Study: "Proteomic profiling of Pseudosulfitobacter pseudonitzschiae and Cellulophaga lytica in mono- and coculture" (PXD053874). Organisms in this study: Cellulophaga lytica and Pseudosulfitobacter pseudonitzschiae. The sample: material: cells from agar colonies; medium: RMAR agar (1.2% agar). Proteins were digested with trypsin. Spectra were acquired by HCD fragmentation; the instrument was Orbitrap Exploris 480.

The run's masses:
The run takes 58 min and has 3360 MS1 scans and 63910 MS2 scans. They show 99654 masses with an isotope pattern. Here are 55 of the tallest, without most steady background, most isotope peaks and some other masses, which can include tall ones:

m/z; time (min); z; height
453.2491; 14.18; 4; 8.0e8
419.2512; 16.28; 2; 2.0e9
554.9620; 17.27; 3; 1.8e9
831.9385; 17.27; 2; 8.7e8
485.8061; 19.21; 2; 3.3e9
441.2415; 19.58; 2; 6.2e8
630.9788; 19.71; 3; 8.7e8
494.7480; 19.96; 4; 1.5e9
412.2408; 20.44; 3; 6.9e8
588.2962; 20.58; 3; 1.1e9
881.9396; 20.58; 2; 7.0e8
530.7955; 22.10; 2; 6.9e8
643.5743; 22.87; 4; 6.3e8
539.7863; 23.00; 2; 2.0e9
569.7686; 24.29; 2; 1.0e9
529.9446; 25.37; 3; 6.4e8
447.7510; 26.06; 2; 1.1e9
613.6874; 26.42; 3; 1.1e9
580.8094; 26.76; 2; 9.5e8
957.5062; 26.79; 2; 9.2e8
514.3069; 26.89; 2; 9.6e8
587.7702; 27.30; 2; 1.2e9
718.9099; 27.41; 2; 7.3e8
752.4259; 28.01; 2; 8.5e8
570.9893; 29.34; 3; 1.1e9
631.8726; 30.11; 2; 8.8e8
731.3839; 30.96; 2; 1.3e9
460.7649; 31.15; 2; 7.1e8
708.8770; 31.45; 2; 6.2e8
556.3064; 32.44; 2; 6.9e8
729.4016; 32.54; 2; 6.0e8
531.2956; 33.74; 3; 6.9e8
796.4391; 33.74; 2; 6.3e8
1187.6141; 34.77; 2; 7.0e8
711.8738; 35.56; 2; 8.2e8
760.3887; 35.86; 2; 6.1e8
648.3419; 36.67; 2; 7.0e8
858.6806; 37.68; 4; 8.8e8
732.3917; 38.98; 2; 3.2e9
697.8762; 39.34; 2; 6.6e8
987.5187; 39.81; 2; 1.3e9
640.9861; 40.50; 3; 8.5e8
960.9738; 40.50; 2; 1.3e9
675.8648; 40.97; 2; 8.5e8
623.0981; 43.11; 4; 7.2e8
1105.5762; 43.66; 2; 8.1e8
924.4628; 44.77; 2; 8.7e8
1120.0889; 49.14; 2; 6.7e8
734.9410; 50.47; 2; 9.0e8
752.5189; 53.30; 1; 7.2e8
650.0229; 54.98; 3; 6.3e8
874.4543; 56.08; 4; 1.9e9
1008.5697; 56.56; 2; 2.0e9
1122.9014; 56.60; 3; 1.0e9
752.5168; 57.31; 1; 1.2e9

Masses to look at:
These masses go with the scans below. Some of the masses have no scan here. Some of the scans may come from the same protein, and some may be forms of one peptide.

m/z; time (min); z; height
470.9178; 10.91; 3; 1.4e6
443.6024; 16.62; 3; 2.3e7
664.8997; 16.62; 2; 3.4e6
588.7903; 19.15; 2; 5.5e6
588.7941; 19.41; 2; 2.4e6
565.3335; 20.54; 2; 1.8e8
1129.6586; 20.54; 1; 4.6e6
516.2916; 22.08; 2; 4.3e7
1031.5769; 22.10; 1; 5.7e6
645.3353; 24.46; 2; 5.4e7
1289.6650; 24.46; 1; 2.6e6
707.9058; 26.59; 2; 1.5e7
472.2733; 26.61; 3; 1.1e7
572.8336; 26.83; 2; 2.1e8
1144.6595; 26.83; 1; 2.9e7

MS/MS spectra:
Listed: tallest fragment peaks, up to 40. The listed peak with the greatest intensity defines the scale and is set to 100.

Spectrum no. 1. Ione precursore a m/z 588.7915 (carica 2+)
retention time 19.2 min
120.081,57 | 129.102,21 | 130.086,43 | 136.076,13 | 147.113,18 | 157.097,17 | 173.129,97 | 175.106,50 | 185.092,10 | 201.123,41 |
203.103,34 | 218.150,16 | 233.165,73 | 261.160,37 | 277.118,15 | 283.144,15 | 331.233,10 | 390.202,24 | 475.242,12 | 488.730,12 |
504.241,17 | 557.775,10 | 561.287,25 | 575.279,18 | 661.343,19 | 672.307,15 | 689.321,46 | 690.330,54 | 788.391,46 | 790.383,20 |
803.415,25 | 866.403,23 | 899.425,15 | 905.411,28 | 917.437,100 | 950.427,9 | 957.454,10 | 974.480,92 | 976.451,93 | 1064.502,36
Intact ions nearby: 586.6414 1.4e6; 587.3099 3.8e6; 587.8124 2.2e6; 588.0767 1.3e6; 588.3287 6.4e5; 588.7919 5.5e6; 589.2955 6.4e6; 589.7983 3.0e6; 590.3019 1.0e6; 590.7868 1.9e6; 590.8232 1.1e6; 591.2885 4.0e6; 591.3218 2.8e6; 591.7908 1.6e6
Hits:
1) TTGNLEDDIAK | 99%
Protein: 3-hydroxyacyl-CoA dehydrogenase NAD-binding protein (Celly_2545, F0RIL8)
Annotation:
120.081,57 <unassigned> | 129.102,21 <y(1)-H2O> | 130.086,43 <y(1)-NH3> | 136.076,13 <unassigned> | 147.113,18 <y(1)> | 157.097,17 <unassigned> | 173.129,97 <unassigned> | 175.106,50 <a(2)> | 185.092,10 <b(2)-H2O> | 201.123,41 <y(2)-NH3> |
203.103,34 <b(2)> | 218.150,16 <y(2)> | 233.165,73 <unassigned> | 261.160,37 <unassigned> | 277.118,15 <unassigned> | 283.144,15 <unassigned> | 331.233,10 <y(3)> | 390.202,24 <unassigned> | 475.242,12 <unassigned> | 488.730,12 <unassigned> |
504.241,17 <unassigned> | 557.775,10 <unassigned> | 561.287,25 <y(5)> | 575.279,18 <unassigned> | 661.343,19 <unassigned> | 672.307,15 <unassigned> | 689.321,46 <unassigned> | 690.330,54 <y(6)> | 788.391,46 <unassigned> | 790.383,20 <unassigned> |
803.415,25 <y(7)> | 866.403,23 <unassigned> | 899.425,15 <unassigned> | 905.411,28 <unassigned> | 917.437,100 <unassigned> | 950.427,9 <unassigned> | 957.454,10 <y(9)-NH3> | 974.480,92 <y(9)> | 976.451,93 <unassigned> | 1064.502,36 <unassigned>

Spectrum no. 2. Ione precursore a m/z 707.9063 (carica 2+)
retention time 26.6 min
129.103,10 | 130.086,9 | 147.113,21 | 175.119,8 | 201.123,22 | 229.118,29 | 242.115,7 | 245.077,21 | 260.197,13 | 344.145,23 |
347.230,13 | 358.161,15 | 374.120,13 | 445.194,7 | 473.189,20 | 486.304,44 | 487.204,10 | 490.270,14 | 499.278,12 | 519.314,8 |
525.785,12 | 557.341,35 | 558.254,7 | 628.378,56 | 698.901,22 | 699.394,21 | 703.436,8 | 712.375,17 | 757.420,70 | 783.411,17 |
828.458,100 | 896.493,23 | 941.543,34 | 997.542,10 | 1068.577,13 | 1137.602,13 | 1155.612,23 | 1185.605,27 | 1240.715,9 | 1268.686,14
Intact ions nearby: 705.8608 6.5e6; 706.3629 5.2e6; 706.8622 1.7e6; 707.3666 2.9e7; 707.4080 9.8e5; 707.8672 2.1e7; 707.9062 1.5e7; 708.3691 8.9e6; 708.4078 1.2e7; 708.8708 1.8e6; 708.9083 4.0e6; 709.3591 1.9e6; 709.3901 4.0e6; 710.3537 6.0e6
Hits:
1) NRLVNDALTASLK | 98%
Protein: 3-hydroxyacyl-CoA dehydrogenase NAD-binding protein (Celly_2545, F0RIL8)
Annotation:
129.103,10 <y(1)-H2O> | 130.086,9 <y(1)-NH3> | 147.113,21 <y(1)> | 175.119,8 <unassigned> | 201.123,22 <unassigned> | 229.118,29 <unassigned> | 242.115,7 <unassigned> | 245.077,21 <unassigned> | 260.197,13 <y(2)> | 344.145,23 <unassigned> |
347.230,13 <y(3)> | 358.161,15 <unassigned> | 374.120,13 <unassigned> | 445.194,7 <unassigned> | 473.189,20 <unassigned> | 486.304,44 <unassigned> | 487.204,10 <unassigned> | 490.270,14 <b(9)-H2O++> | 499.278,12 <b(9)++> | 519.314,8 <y(5)> |
525.785,12 <b(10)-H2O++> | 557.341,35 <unassigned> | 558.254,7 <unassigned> | 628.378,56 <unassigned> | 698.901,22 <prec-H2O++> | 699.394,21 <prec-NH3++> | 703.436,8 <y(7)> | 712.375,17 <b(6)> | 757.420,70 <unassigned> | 783.411,17 <b(7)> |
828.458,100 <unassigned> | 896.493,23 <b(8)> | 941.543,34 <unassigned> | 997.542,10 <b(9)> | 1068.577,13 <b(10)> | 1137.602,13 <b(11)-H2O> | 1155.612,23 <b(11)> | 1185.605,27 <unassigned> | 1240.715,9 <unassigned> | 1268.686,14 <b(12)>
Probable second peptide in the scan: VEDELAEAAPLTR (2+), giving 175.12 [y(1)] | 229.12 [b(2)] | 344.15 [b(3)] | 473.19 [b(4)] | 486.30 [y(4)] | 557.34 [y(5)] | 628.38 [y(6)] | 757.42 [y(7)] | 828.46 [y(8)] | 941.54 [y(9)] | 1185.61 [y(11)]

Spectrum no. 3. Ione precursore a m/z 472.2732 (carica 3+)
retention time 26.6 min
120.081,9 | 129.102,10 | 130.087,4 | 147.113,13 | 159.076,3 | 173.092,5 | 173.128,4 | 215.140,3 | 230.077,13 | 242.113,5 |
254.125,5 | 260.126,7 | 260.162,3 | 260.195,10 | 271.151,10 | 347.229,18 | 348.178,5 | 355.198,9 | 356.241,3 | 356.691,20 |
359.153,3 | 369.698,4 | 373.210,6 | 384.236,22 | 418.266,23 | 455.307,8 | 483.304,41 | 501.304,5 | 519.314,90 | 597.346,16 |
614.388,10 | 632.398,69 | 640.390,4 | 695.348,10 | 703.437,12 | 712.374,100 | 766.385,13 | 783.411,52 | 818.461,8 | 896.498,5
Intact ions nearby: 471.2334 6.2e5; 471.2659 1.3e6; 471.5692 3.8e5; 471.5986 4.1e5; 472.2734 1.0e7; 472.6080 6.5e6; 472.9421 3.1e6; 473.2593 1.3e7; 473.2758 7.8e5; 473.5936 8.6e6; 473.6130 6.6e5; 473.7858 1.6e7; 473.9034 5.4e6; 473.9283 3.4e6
The same neutral mass as scan 2, at another charge and at about the same time. Shared peaks include scan 2's b(6), b(7), b(8), y(1), y(2), y(3), y(5) and y(7).
Hits:
1) NRLVNDALTASLK | 99%
Protein: 3-hydroxyacyl-CoA dehydrogenase NAD-binding protein (Celly_2545, F0RIL8)
Annotation:
120.081,9 <unassigned> | 129.102,10 <y(1)-H2O> | 130.087,4 <y(1)-NH3> | 147.113,13 <y(1)> | 159.076,3 <int(AS)> | 173.092,5 <int(TA)> | 173.128,4 <unassigned> | 215.140,3 <int(LT)> | 230.077,13 <int(ND)> | 242.113,5 <int(TAS-H2O)> |
254.125,5 <b(2)-NH3> | 260.126,7 <int(TAS)> | 260.162,3 <y(5)++> | 260.195,10 <y(2)> | 271.151,10 <b(2)> | 347.229,18 <y(3)> | 348.178,5 <b(6)-NH3++> | 355.198,9 <unassigned> | 356.241,3 <a(3)> | 356.691,20 <b(6)++> |
359.153,3 <unassigned> | 369.698,4 <unassigned> | 373.210,6 <int(LTAS)> | 384.236,22 <b(3)> | 418.266,23 <y(4)> | 455.307,8 <a(4)> | 483.304,41 <b(4)> | 501.304,5 <y(5)-H2O> | 519.314,90 <y(5)> | 597.346,16 <b(5)> |
614.388,10 <y(6)-H2O> | 632.398,69 <y(6)> | 640.390,4 <unassigned> | 695.348,10 <b(6)-NH3> | 703.437,12 <y(7)> | 712.374,100 <b(6)> | 766.385,13 <b(7)-NH3> | 783.411,52 <b(7)> | 818.461,8 <y(8)> | 896.498,5 <b(8)>

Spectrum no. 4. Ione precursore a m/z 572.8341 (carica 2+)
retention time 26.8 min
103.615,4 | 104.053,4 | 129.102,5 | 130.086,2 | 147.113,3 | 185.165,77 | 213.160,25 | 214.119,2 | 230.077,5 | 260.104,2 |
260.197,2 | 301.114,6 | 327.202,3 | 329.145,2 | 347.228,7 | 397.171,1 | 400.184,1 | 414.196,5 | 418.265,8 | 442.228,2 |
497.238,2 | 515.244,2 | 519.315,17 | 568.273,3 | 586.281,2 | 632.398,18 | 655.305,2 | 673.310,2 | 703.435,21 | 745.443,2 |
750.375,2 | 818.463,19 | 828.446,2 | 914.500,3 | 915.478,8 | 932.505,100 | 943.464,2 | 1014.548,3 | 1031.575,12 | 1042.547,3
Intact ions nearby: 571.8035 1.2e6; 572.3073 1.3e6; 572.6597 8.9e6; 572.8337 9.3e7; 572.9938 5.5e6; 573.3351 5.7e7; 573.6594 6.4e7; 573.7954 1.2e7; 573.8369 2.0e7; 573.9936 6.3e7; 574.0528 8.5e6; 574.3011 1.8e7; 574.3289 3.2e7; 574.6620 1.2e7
Against scan 3, the neutral mass is about 270.14 Da lighter. Shared peaks include scan 3's y(1), y(2), y(3), y(4), y(5), y(6), y(7) and y(8). Shifted by that mass: scan 3's b(4) to 213.16 (b(2) here), b(5) to 327.20 (b(3) here), b(6) to 442.23 (b(4) here).
Hits:
1) LVNDALTASLK | 99%
Protein: 3-hydroxyacyl-CoA dehydrogenase NAD-binding protein (Celly_2545, F0RIL8)
Annotation:
103.615,4 <unassigned> | 104.053,4 <unassigned> | 129.102,5 <y(1)-H2O> | 130.086,2 <y(1)-NH3> | 147.113,3 <y(1)> | 185.165,77 <a(2)> | 213.160,25 <b(2)> | 214.119,2 <int(VN)> | 230.077,5 <int(ND)> | 260.104,2 <unassigned> |
260.197,2 <y(2)> | 301.114,6 <int(NDA)> | 327.202,3 <b(3)> | 329.145,2 <int(VND)> | 347.228,7 <y(3)> | 397.171,1 <unassigned> | 400.184,1 <int(VNDA)> | 414.196,5 <int(NDAL)> | 418.265,8 <y(4)> | 442.228,2 <b(4)> |
497.238,2 <unassigned> | 515.244,2 <unassigned> | 519.315,17 <y(5)> | 568.273,3 <unassigned> | 586.281,2 <unassigned> | 632.398,18 <y(6)> | 655.305,2 <unassigned> | 673.310,2 <unassigned> | 703.435,21 <y(7)> | 745.443,2 <unassigned> |
750.375,2 <unassigned> | 818.463,19 <y(8)> | 828.446,2 <unassigned> | 914.500,3 <y(9)-H2O> | 915.478,8 <y(9)-NH3> | 932.505,100 <y(9)> | 943.464,2 <unassigned> | 1014.548,3 <y(10)-NH3> | 1031.575,12 <y(10)> | 1042.547,3 <unassigned>

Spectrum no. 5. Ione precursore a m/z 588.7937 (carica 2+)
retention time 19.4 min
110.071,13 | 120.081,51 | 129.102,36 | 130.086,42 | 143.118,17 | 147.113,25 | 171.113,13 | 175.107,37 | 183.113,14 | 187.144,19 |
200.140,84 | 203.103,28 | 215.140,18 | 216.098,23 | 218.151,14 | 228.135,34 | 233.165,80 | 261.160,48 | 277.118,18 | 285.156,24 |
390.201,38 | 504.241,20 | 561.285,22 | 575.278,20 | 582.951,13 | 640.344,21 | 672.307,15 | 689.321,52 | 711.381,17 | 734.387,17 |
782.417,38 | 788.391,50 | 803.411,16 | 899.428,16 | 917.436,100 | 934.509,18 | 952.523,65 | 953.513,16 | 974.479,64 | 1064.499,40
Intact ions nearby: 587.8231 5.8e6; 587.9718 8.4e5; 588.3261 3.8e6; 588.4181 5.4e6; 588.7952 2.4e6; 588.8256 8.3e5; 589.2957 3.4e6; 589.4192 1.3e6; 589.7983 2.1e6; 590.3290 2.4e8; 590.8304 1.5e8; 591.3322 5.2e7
The same precursor as scan 1 and at about the same time. Recurring here: that scan's b(2), y(1), y(2), y(5), y(7) and y(9).
Hits:
1) TTGNLEDDIAK | 99%
Protein: 3-hydroxyacyl-CoA dehydrogenase NAD-binding protein (Celly_2545, F0RIL8)
Annotation:
110.071,13 <unassigned> | 120.081,51 <unassigned> | 129.102,36 <y(1)-H2O> | 130.086,42 <y(1)-NH3> | 143.118,17 <unassigned> | 147.113,25 <y(1)> | 171.113,13 <unassigned> | 175.107,37 <a(2)> | 183.113,14 <unassigned> | 187.144,19 <unassigned> |
200.140,84 <y(2)-H2O> | 203.103,28 <b(2)> | 215.140,18 <unassigned> | 216.098,23 <unassigned> | 218.151,14 <y(2)> | 228.135,34 <unassigned> | 233.165,80 <unassigned> | 261.160,48 <unassigned> | 277.118,18 <unassigned> | 285.156,24 <int(GNL)> |
390.201,38 <unassigned> | 504.241,20 <unassigned> | 561.285,22 <y(5)> | 575.278,20 <unassigned> | 582.951,13 <unassigned> | 640.344,21 <unassigned> | 672.307,15 <unassigned> | 689.321,52 <unassigned> | 711.381,17 <unassigned> | 734.387,17 <unassigned> |
782.417,38 <unassigned> | 788.391,50 <unassigned> | 803.411,16 <y(7)> | 899.428,16 <unassigned> | 917.436,100 <unassigned> | 934.509,18 <unassigned> | 952.523,65 <unassigned> | 953.513,16 <unassigned> | 974.479,64 <y(9)> | 1064.499,40 <unassigned>

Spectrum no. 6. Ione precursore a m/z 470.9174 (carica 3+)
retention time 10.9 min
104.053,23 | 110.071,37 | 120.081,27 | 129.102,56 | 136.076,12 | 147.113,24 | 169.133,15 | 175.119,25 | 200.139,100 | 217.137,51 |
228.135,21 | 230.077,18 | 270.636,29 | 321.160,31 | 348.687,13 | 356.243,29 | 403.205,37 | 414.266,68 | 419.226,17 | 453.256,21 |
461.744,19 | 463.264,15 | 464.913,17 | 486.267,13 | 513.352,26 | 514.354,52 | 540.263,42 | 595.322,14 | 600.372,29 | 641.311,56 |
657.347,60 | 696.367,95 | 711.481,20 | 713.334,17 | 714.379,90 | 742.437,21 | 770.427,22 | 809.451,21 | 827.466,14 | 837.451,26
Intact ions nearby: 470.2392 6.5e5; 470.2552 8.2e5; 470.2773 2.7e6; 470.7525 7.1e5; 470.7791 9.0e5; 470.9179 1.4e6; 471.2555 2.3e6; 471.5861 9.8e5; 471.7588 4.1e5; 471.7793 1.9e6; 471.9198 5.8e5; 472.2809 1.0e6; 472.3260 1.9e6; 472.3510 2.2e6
Hits:
1) RPQAFGITHNNR | 99%
Protein: DUF4159 domain-containing protein (Celly_2593, F0RIR6)
Annotation:
104.053,23 <unassigned> | 110.071,37 <Imm-H> | 120.081,27 <Imm-F> | 129.102,56 <unassigned> | 136.076,12 <unassigned> | 147.113,24 <unassigned> | 169.133,15 <unassigned> | 175.119,25 <y(1)> | 200.139,100 <unassigned> | 217.137,51 <unassigned> |
228.135,21 <unassigned> | 230.077,18 <unassigned> | 270.636,29 <y(4)++> | 321.160,31 <y(5)++> | 348.687,13 <unassigned> | 356.243,29 <unassigned> | 403.205,37 <y(3)> | 414.266,68 <unassigned> | 419.226,17 <int(FGIT)> | 453.256,21 <b(4)> |
461.744,19 <unassigned> | 463.264,15 <unassigned> | 464.913,17 <prec-H2O+++> | 486.267,13 <unassigned> | 513.352,26 <unassigned> | 514.354,52 <unassigned> | 540.263,42 <y(4)> | 595.322,14 <unassigned> | 600.372,29 <unassigned> | 641.311,56 <y(5)> |
657.347,60 <b(6)> | 696.367,95 <unassigned> | 711.481,20 <unassigned> | 713.334,17 <unassigned> | 714.379,90 <unassigned> | 742.437,21 <a(7)> | 770.427,22 <b(7)> | 809.451,21 <unassigned> | 827.466,14 <unassigned> | 837.451,26 <unassigned>

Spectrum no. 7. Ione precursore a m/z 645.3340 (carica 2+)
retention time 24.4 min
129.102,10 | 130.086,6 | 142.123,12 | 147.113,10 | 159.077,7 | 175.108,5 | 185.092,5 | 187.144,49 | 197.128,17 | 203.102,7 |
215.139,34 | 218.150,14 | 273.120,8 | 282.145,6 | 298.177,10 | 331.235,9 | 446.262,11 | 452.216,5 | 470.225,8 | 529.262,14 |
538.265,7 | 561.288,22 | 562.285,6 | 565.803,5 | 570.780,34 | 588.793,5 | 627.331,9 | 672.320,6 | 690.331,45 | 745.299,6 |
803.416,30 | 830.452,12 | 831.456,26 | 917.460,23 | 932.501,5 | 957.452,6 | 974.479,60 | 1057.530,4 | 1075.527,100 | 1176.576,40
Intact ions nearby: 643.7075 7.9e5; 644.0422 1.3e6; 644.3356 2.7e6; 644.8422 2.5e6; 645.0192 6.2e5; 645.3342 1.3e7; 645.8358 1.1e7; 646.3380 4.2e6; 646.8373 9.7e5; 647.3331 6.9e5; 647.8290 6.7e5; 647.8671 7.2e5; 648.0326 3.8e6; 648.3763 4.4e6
Against scan 5, the neutral mass is about 113.08 Da heavier. Shared peaks include that scan's y(1), y(2), y(5), y(7) and y(9).
Hits:
1) ITTGNLEDDIAK | 99%
Protein: 3-hydroxyacyl-CoA dehydrogenase NAD-binding protein (Celly_2545, F0RIL8)
Annotation:
129.102,10 <y(1)-H2O> | 130.086,6 <y(1)-NH3> | 142.123,12 <unassigned> | 147.113,10 <y(1)> | 159.077,7 <int(TG)> | 175.108,5 <int(TT-CO)> | 185.092,5 <int(TT-H2O)> | 187.144,49 <a(2)> | 197.128,17 <b(2)-H2O> | 203.102,7 <int(TT)> |
215.139,34 <b(2)> | 218.150,14 <y(2)> | 273.120,8 <int(TGN)> | 282.145,6 <unassigned> | 298.177,10 <b(3)-H2O> | 331.235,9 <y(3)> | 446.262,11 <y(4)> | 452.216,5 <unassigned> | 470.225,8 <b(5)-NH3> | 529.262,14 <y(10)-H2O++> |
538.265,7 <y(10)++> | 561.288,22 <y(5)> | 562.285,6 <unassigned> | 565.803,5 <unassigned> | 570.780,34 <unassigned> | 588.793,5 <y(11)++> | 627.331,9 <unassigned> | 672.320,6 <y(6)-H2O> | 690.331,45 <y(6)> | 745.299,6 <unassigned> |
803.416,30 <y(7)> | 830.452,12 <unassigned> | 831.456,26 <unassigned> | 917.460,23 <y(8)> | 932.501,5 <unassigned> | 957.452,6 <y(9)-NH3> | 974.479,60 <y(9)> | 1057.530,4 <unassigned> | 1075.527,100 <y(10)> | 1176.576,40 <y(11)>

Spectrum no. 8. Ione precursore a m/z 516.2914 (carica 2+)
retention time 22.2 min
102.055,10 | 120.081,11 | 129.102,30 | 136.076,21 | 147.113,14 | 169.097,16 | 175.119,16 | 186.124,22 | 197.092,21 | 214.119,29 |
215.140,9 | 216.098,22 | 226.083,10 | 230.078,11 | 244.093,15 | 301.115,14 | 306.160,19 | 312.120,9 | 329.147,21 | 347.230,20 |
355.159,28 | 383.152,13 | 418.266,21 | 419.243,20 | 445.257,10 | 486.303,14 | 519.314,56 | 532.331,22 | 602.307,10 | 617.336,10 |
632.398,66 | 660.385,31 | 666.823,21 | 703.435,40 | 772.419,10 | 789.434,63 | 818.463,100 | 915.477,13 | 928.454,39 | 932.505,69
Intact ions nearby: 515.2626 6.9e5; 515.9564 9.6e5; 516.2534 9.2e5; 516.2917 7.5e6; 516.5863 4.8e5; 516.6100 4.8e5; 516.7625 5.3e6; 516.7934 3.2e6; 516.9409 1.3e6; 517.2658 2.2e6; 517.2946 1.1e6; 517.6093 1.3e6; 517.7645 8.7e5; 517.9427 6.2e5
Relative to scan 4, this peptide measures about 113.09 Da lighter. The peaks in common include scan 4's y(1), y(3), y(4), y(5), y(6), y(7), y(8) and y(9). Moved by the same mass: scan 4's b(3) to 214.12 (b(2) here), b(4) to 329.15 (b(3) here).
Hits:
1) VNDALTASLK | 99%
Protein: 3-hydroxyacyl-CoA dehydrogenase NAD-binding protein (Celly_2545, F0RIL8)
Annotation:
102.055,10 <unassigned> | 120.081,11 <unassigned> | 129.102,30 <y(1)-H2O> | 136.076,21 <unassigned> | 147.113,14 <y(1)> | 169.097,16 <unassigned> | 175.119,16 <unassigned> | 186.124,22 <a(2)> | 197.092,21 <b(2)-NH3> | 214.119,29 <b(2)> |
215.140,9 <int(LT)> | 216.098,22 <unassigned> | 226.083,10 <unassigned> | 230.078,11 <int(ND)> | 244.093,15 <unassigned> | 301.115,14 <int(NDA)> | 306.160,19 <unassigned> | 312.120,9 <b(3)-NH3> | 329.147,21 <b(3)> | 347.230,20 <y(3)> |
355.159,28 <unassigned> | 383.152,13 <b(4)-NH3> | 418.266,21 <y(4)> | 419.243,20 <unassigned> | 445.257,10 <unassigned> | 486.303,14 <unassigned> | 519.314,56 <y(5)> | 532.331,22 <unassigned> | 602.307,10 <unassigned> | 617.336,10 <unassigned> |
632.398,66 <y(6)> | 660.385,31 <unassigned> | 666.823,21 <unassigned> | 703.435,40 <y(7)> | 772.419,10 <unassigned> | 789.434,63 <unassigned> | 818.463,100 <y(8)> | 915.477,13 <y(9)-NH3> | 928.454,39 <unassigned> | 932.505,69 <y(9)>

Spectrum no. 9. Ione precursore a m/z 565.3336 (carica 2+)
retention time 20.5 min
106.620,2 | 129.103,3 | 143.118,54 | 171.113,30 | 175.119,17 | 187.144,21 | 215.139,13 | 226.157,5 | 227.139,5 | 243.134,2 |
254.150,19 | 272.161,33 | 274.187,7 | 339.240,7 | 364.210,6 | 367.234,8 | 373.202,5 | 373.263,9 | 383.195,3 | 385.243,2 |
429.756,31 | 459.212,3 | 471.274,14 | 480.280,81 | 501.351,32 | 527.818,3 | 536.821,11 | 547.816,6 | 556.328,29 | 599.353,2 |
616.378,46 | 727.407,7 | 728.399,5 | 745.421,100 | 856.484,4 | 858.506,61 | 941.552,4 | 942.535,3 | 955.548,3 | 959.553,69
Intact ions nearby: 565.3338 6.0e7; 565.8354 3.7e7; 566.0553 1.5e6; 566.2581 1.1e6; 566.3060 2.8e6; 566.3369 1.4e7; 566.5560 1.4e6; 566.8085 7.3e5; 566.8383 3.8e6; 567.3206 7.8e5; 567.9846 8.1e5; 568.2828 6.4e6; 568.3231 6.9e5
Hits:
1) GLTLEDKVVR | 99%
Protein: 3-hydroxyacyl-CoA dehydrogenase NAD-binding protein (Celly_2545, F0RIL8)
Annotation:
106.620,2 <unassigned> | 129.103,3 <unassigned> | 143.118,54 <a(2)> | 171.113,30 <b(2)> | 175.119,17 <y(1)> | 187.144,21 <int(LT-CO)> | 215.139,13 <int(LT)> | 226.157,5 <unassigned> | 227.139,5 <unassigned> | 243.134,2 <int(LE)> |
254.150,19 <b(3)-H2O> | 272.161,33 <b(3)> | 274.187,7 <y(2)> | 339.240,7 <unassigned> | 364.210,6 <y(6)-H2O++> | 367.234,8 <b(4)-H2O> | 373.202,5 <unassigned> | 373.263,9 <unassigned> | 383.195,3 <unassigned> | 385.243,2 <b(4)> |
429.756,31 <y(7)++> | 459.212,3 <int(TLED)> | 471.274,14 <y(8)-H2O++> | 480.280,81 <y(8)++> | 501.351,32 <y(4)> | 527.818,3 <y(9)-H2O++> | 536.821,11 <y(9)++> | 547.816,6 <unassigned> | 556.328,29 <prec-H2O++> | 599.353,2 <y(5)-NH3> |
616.378,46 <y(5)> | 727.407,7 <y(6)-H2O> | 728.399,5 <y(6)-NH3> | 745.421,100 <y(6)> | 856.484,4 <b(8)> | 858.506,61 <y(7)> | 941.552,4 <unassigned> | 942.535,3 <y(8)-NH3> | 955.548,3 <b(9)> | 959.553,69 <y(8)>

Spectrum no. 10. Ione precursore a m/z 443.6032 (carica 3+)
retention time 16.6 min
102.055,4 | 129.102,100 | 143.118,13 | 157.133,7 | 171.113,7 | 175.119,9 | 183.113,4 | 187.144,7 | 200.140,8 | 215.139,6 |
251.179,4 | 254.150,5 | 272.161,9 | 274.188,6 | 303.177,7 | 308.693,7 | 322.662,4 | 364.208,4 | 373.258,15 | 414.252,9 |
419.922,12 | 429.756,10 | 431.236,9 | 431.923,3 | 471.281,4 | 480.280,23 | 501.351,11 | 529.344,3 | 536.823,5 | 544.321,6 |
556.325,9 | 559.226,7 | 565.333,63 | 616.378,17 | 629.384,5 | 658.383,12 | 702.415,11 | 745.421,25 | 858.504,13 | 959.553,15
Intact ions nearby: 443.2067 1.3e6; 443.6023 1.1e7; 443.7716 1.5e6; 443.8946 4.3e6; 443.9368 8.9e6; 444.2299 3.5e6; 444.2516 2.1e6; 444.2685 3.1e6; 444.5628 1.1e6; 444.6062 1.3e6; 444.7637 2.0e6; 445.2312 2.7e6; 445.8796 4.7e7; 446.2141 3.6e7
Against scan 9, this peptide measures about 199.14 Da heavier. Shared peaks include that scan's y(4), y(5), y(6), y(7), y(7)++, y(8), y(8)++ and y(9)++.
Hits:
1) AKGLTLEDKVVR | 99%
Protein: 3-hydroxyacyl-CoA dehydrogenase NAD-binding protein (Celly_2545, F0RIL8)
Annotation:
102.055,4 <Imm-E> | 129.102,100 <unassigned> | 143.118,13 <int(GL-CO)> | 157.133,7 <unassigned> | 171.113,7 <int(GL)> | 175.119,9 <y(1)> | 183.113,4 <b(2)-NH3> | 187.144,7 <int(LT-CO)> | 200.140,8 <b(2)> | 215.139,6 <int(LT)> |
251.179,4 <y(4)++> | 254.150,5 <int(GLT-H2O)> | 272.161,9 <int(GLT)> | 274.188,6 <y(2)> | 303.177,7 <unassigned> | 308.693,7 <y(5)++> | 322.662,4 <unassigned> | 364.208,4 <y(6)-H2O++> | 373.258,15 <y(3)> | 414.252,9 <unassigned> |
419.922,12 <y(11)+++> | 429.756,10 <y(7)++> | 431.236,9 <unassigned> | 431.923,3 <unassigned> | 471.281,4 <unassigned> | 480.280,23 <y(8)++> | 501.351,11 <y(4)> | 529.344,3 <unassigned> | 536.823,5 <y(9)++> | 544.321,6 <unassigned> |
556.325,9 <y(10)-H2O++> | 559.226,7 <unassigned> | 565.333,63 <y(10)++> | 616.378,17 <y(5)> | 629.384,5 <y(11)++> | 658.383,12 <unassigned> | 702.415,11 <unassigned> | 745.421,25 <y(6)> | 858.504,13 <y(7)> | 959.553,15 <y(8)>

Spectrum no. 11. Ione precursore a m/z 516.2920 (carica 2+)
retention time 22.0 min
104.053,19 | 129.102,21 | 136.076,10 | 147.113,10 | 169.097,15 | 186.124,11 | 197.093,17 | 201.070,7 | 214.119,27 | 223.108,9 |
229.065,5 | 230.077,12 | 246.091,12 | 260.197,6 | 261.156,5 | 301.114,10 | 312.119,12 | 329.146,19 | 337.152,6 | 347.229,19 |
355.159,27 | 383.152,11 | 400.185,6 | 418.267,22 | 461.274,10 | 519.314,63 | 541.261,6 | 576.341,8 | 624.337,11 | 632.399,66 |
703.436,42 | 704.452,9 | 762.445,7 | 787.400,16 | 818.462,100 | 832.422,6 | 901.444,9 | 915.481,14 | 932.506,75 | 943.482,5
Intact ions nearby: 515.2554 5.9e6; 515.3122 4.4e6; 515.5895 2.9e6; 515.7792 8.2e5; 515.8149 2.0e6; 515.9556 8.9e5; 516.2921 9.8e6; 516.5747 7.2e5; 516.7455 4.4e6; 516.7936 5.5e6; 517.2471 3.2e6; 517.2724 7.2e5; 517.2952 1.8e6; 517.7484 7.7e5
The same precursor as scan 8 and at about the same time. Recurring here: that scan's y(1), y(3), y(4), y(5), y(6), y(7), y(8) and y(9).
Hits:
1) VNDALTASLK | 99%
Protein: 3-hydroxyacyl-CoA dehydrogenase NAD-binding protein (Celly_2545, F0RIL8)
Annotation:
104.053,19 <unassigned> | 129.102,21 <y(1)-H2O> | 136.076,10 <unassigned> | 147.113,10 <y(1)> | 169.097,15 <unassigned> | 186.124,11 <a(2)> | 197.093,17 <b(2)-NH3> | 201.070,7 <unassigned> | 214.119,27 <b(2)> | 223.108,9 <unassigned> |
229.065,5 <unassigned> | 230.077,12 <int(ND)> | 246.091,12 <unassigned> | 260.197,6 <y(2)> | 261.156,5 <unassigned> | 301.114,10 <int(NDA)> | 312.119,12 <b(3)-NH3> | 329.146,19 <b(3)> | 337.152,6 <unassigned> | 347.229,19 <y(3)> |
355.159,27 <unassigned> | 383.152,11 <unassigned> | 400.185,6 <b(4)> | 418.267,22 <y(4)> | 461.274,10 <unassigned> | 519.314,63 <y(5)> | 541.261,6 <unassigned> | 576.341,8 <unassigned> | 624.337,11 <unassigned> | 632.399,66 <y(6)> |
703.436,42 <y(7)> | 704.452,9 <unassigned> | 762.445,7 <unassigned> | 787.400,16 <unassigned> | 818.462,100 <y(8)> | 832.422,6 <unassigned> | 901.444,9 <unassigned> | 915.481,14 <y(9)-NH3> | 932.506,75 <y(9)> | 943.482,5 <unassigned>

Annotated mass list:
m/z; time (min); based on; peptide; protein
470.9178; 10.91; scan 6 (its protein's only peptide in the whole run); RPQAFGITHNNR; DUF4159 domain-containing protein (F0RIR6) (rests on one peptide)
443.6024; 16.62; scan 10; AKGLTLEDKVVR; 3-hydroxyacyl-CoA dehydrogenase NAD-binding protein (F0RIL8)
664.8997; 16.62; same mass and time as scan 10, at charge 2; AKGLTLEDKVVR; 3-hydroxyacyl-CoA dehydrogenase NAD-binding protein (F0RIL8)
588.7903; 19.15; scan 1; TTGNLEDDIAK; 3-hydroxyacyl-CoA dehydrogenase NAD-binding protein (F0RIL8)
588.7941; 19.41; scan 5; TTGNLEDDIAK; 3-hydroxyacyl-CoA dehydrogenase NAD-binding protein (F0RIL8)
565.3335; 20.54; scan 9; GLTLEDKVVR; 3-hydroxyacyl-CoA dehydrogenase NAD-binding protein (F0RIL8)
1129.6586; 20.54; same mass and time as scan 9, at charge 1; GLTLEDKVVR; 3-hydroxyacyl-CoA dehydrogenase NAD-binding protein (F0RIL8)
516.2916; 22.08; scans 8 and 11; VNDALTASLK; 3-hydroxyacyl-CoA dehydrogenase NAD-binding protein (F0RIL8)
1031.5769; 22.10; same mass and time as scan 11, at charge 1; VNDALTASLK; 3-hydroxyacyl-CoA dehydrogenase NAD-binding protein (F0RIL8)
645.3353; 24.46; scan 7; ITTGNLEDDIAK; 3-hydroxyacyl-CoA dehydrogenase NAD-binding protein (F0RIL8)
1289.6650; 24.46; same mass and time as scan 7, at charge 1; ITTGNLEDDIAK; 3-hydroxyacyl-CoA dehydrogenase NAD-binding protein (F0RIL8)
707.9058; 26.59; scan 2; NRLVNDALTASLK; 3-hydroxyacyl-CoA dehydrogenase NAD-binding protein (F0RIL8)
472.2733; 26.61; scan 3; NRLVNDALTASLK; 3-hydroxyacyl-CoA dehydrogenase NAD-binding protein (F0RIL8)
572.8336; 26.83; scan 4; LVNDALTASLK; 3-hydroxyacyl-CoA dehydrogenase NAD-binding protein (F0RIL8)
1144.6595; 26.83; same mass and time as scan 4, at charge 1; LVNDALTASLK; 3-hydroxyacyl-CoA dehydrogenase NAD-binding protein (F0RIL8)

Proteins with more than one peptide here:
- Scans 1, 2, 3, 4, 5, 7, 8, 9, 10 and 11: 7 peptides of 3-hydroxyacyl-CoA dehydrogenase NAD-binding protein (Celly_2545, F0RIL8). These scans cover residues 47-71 and 86-97 of its 801 residues.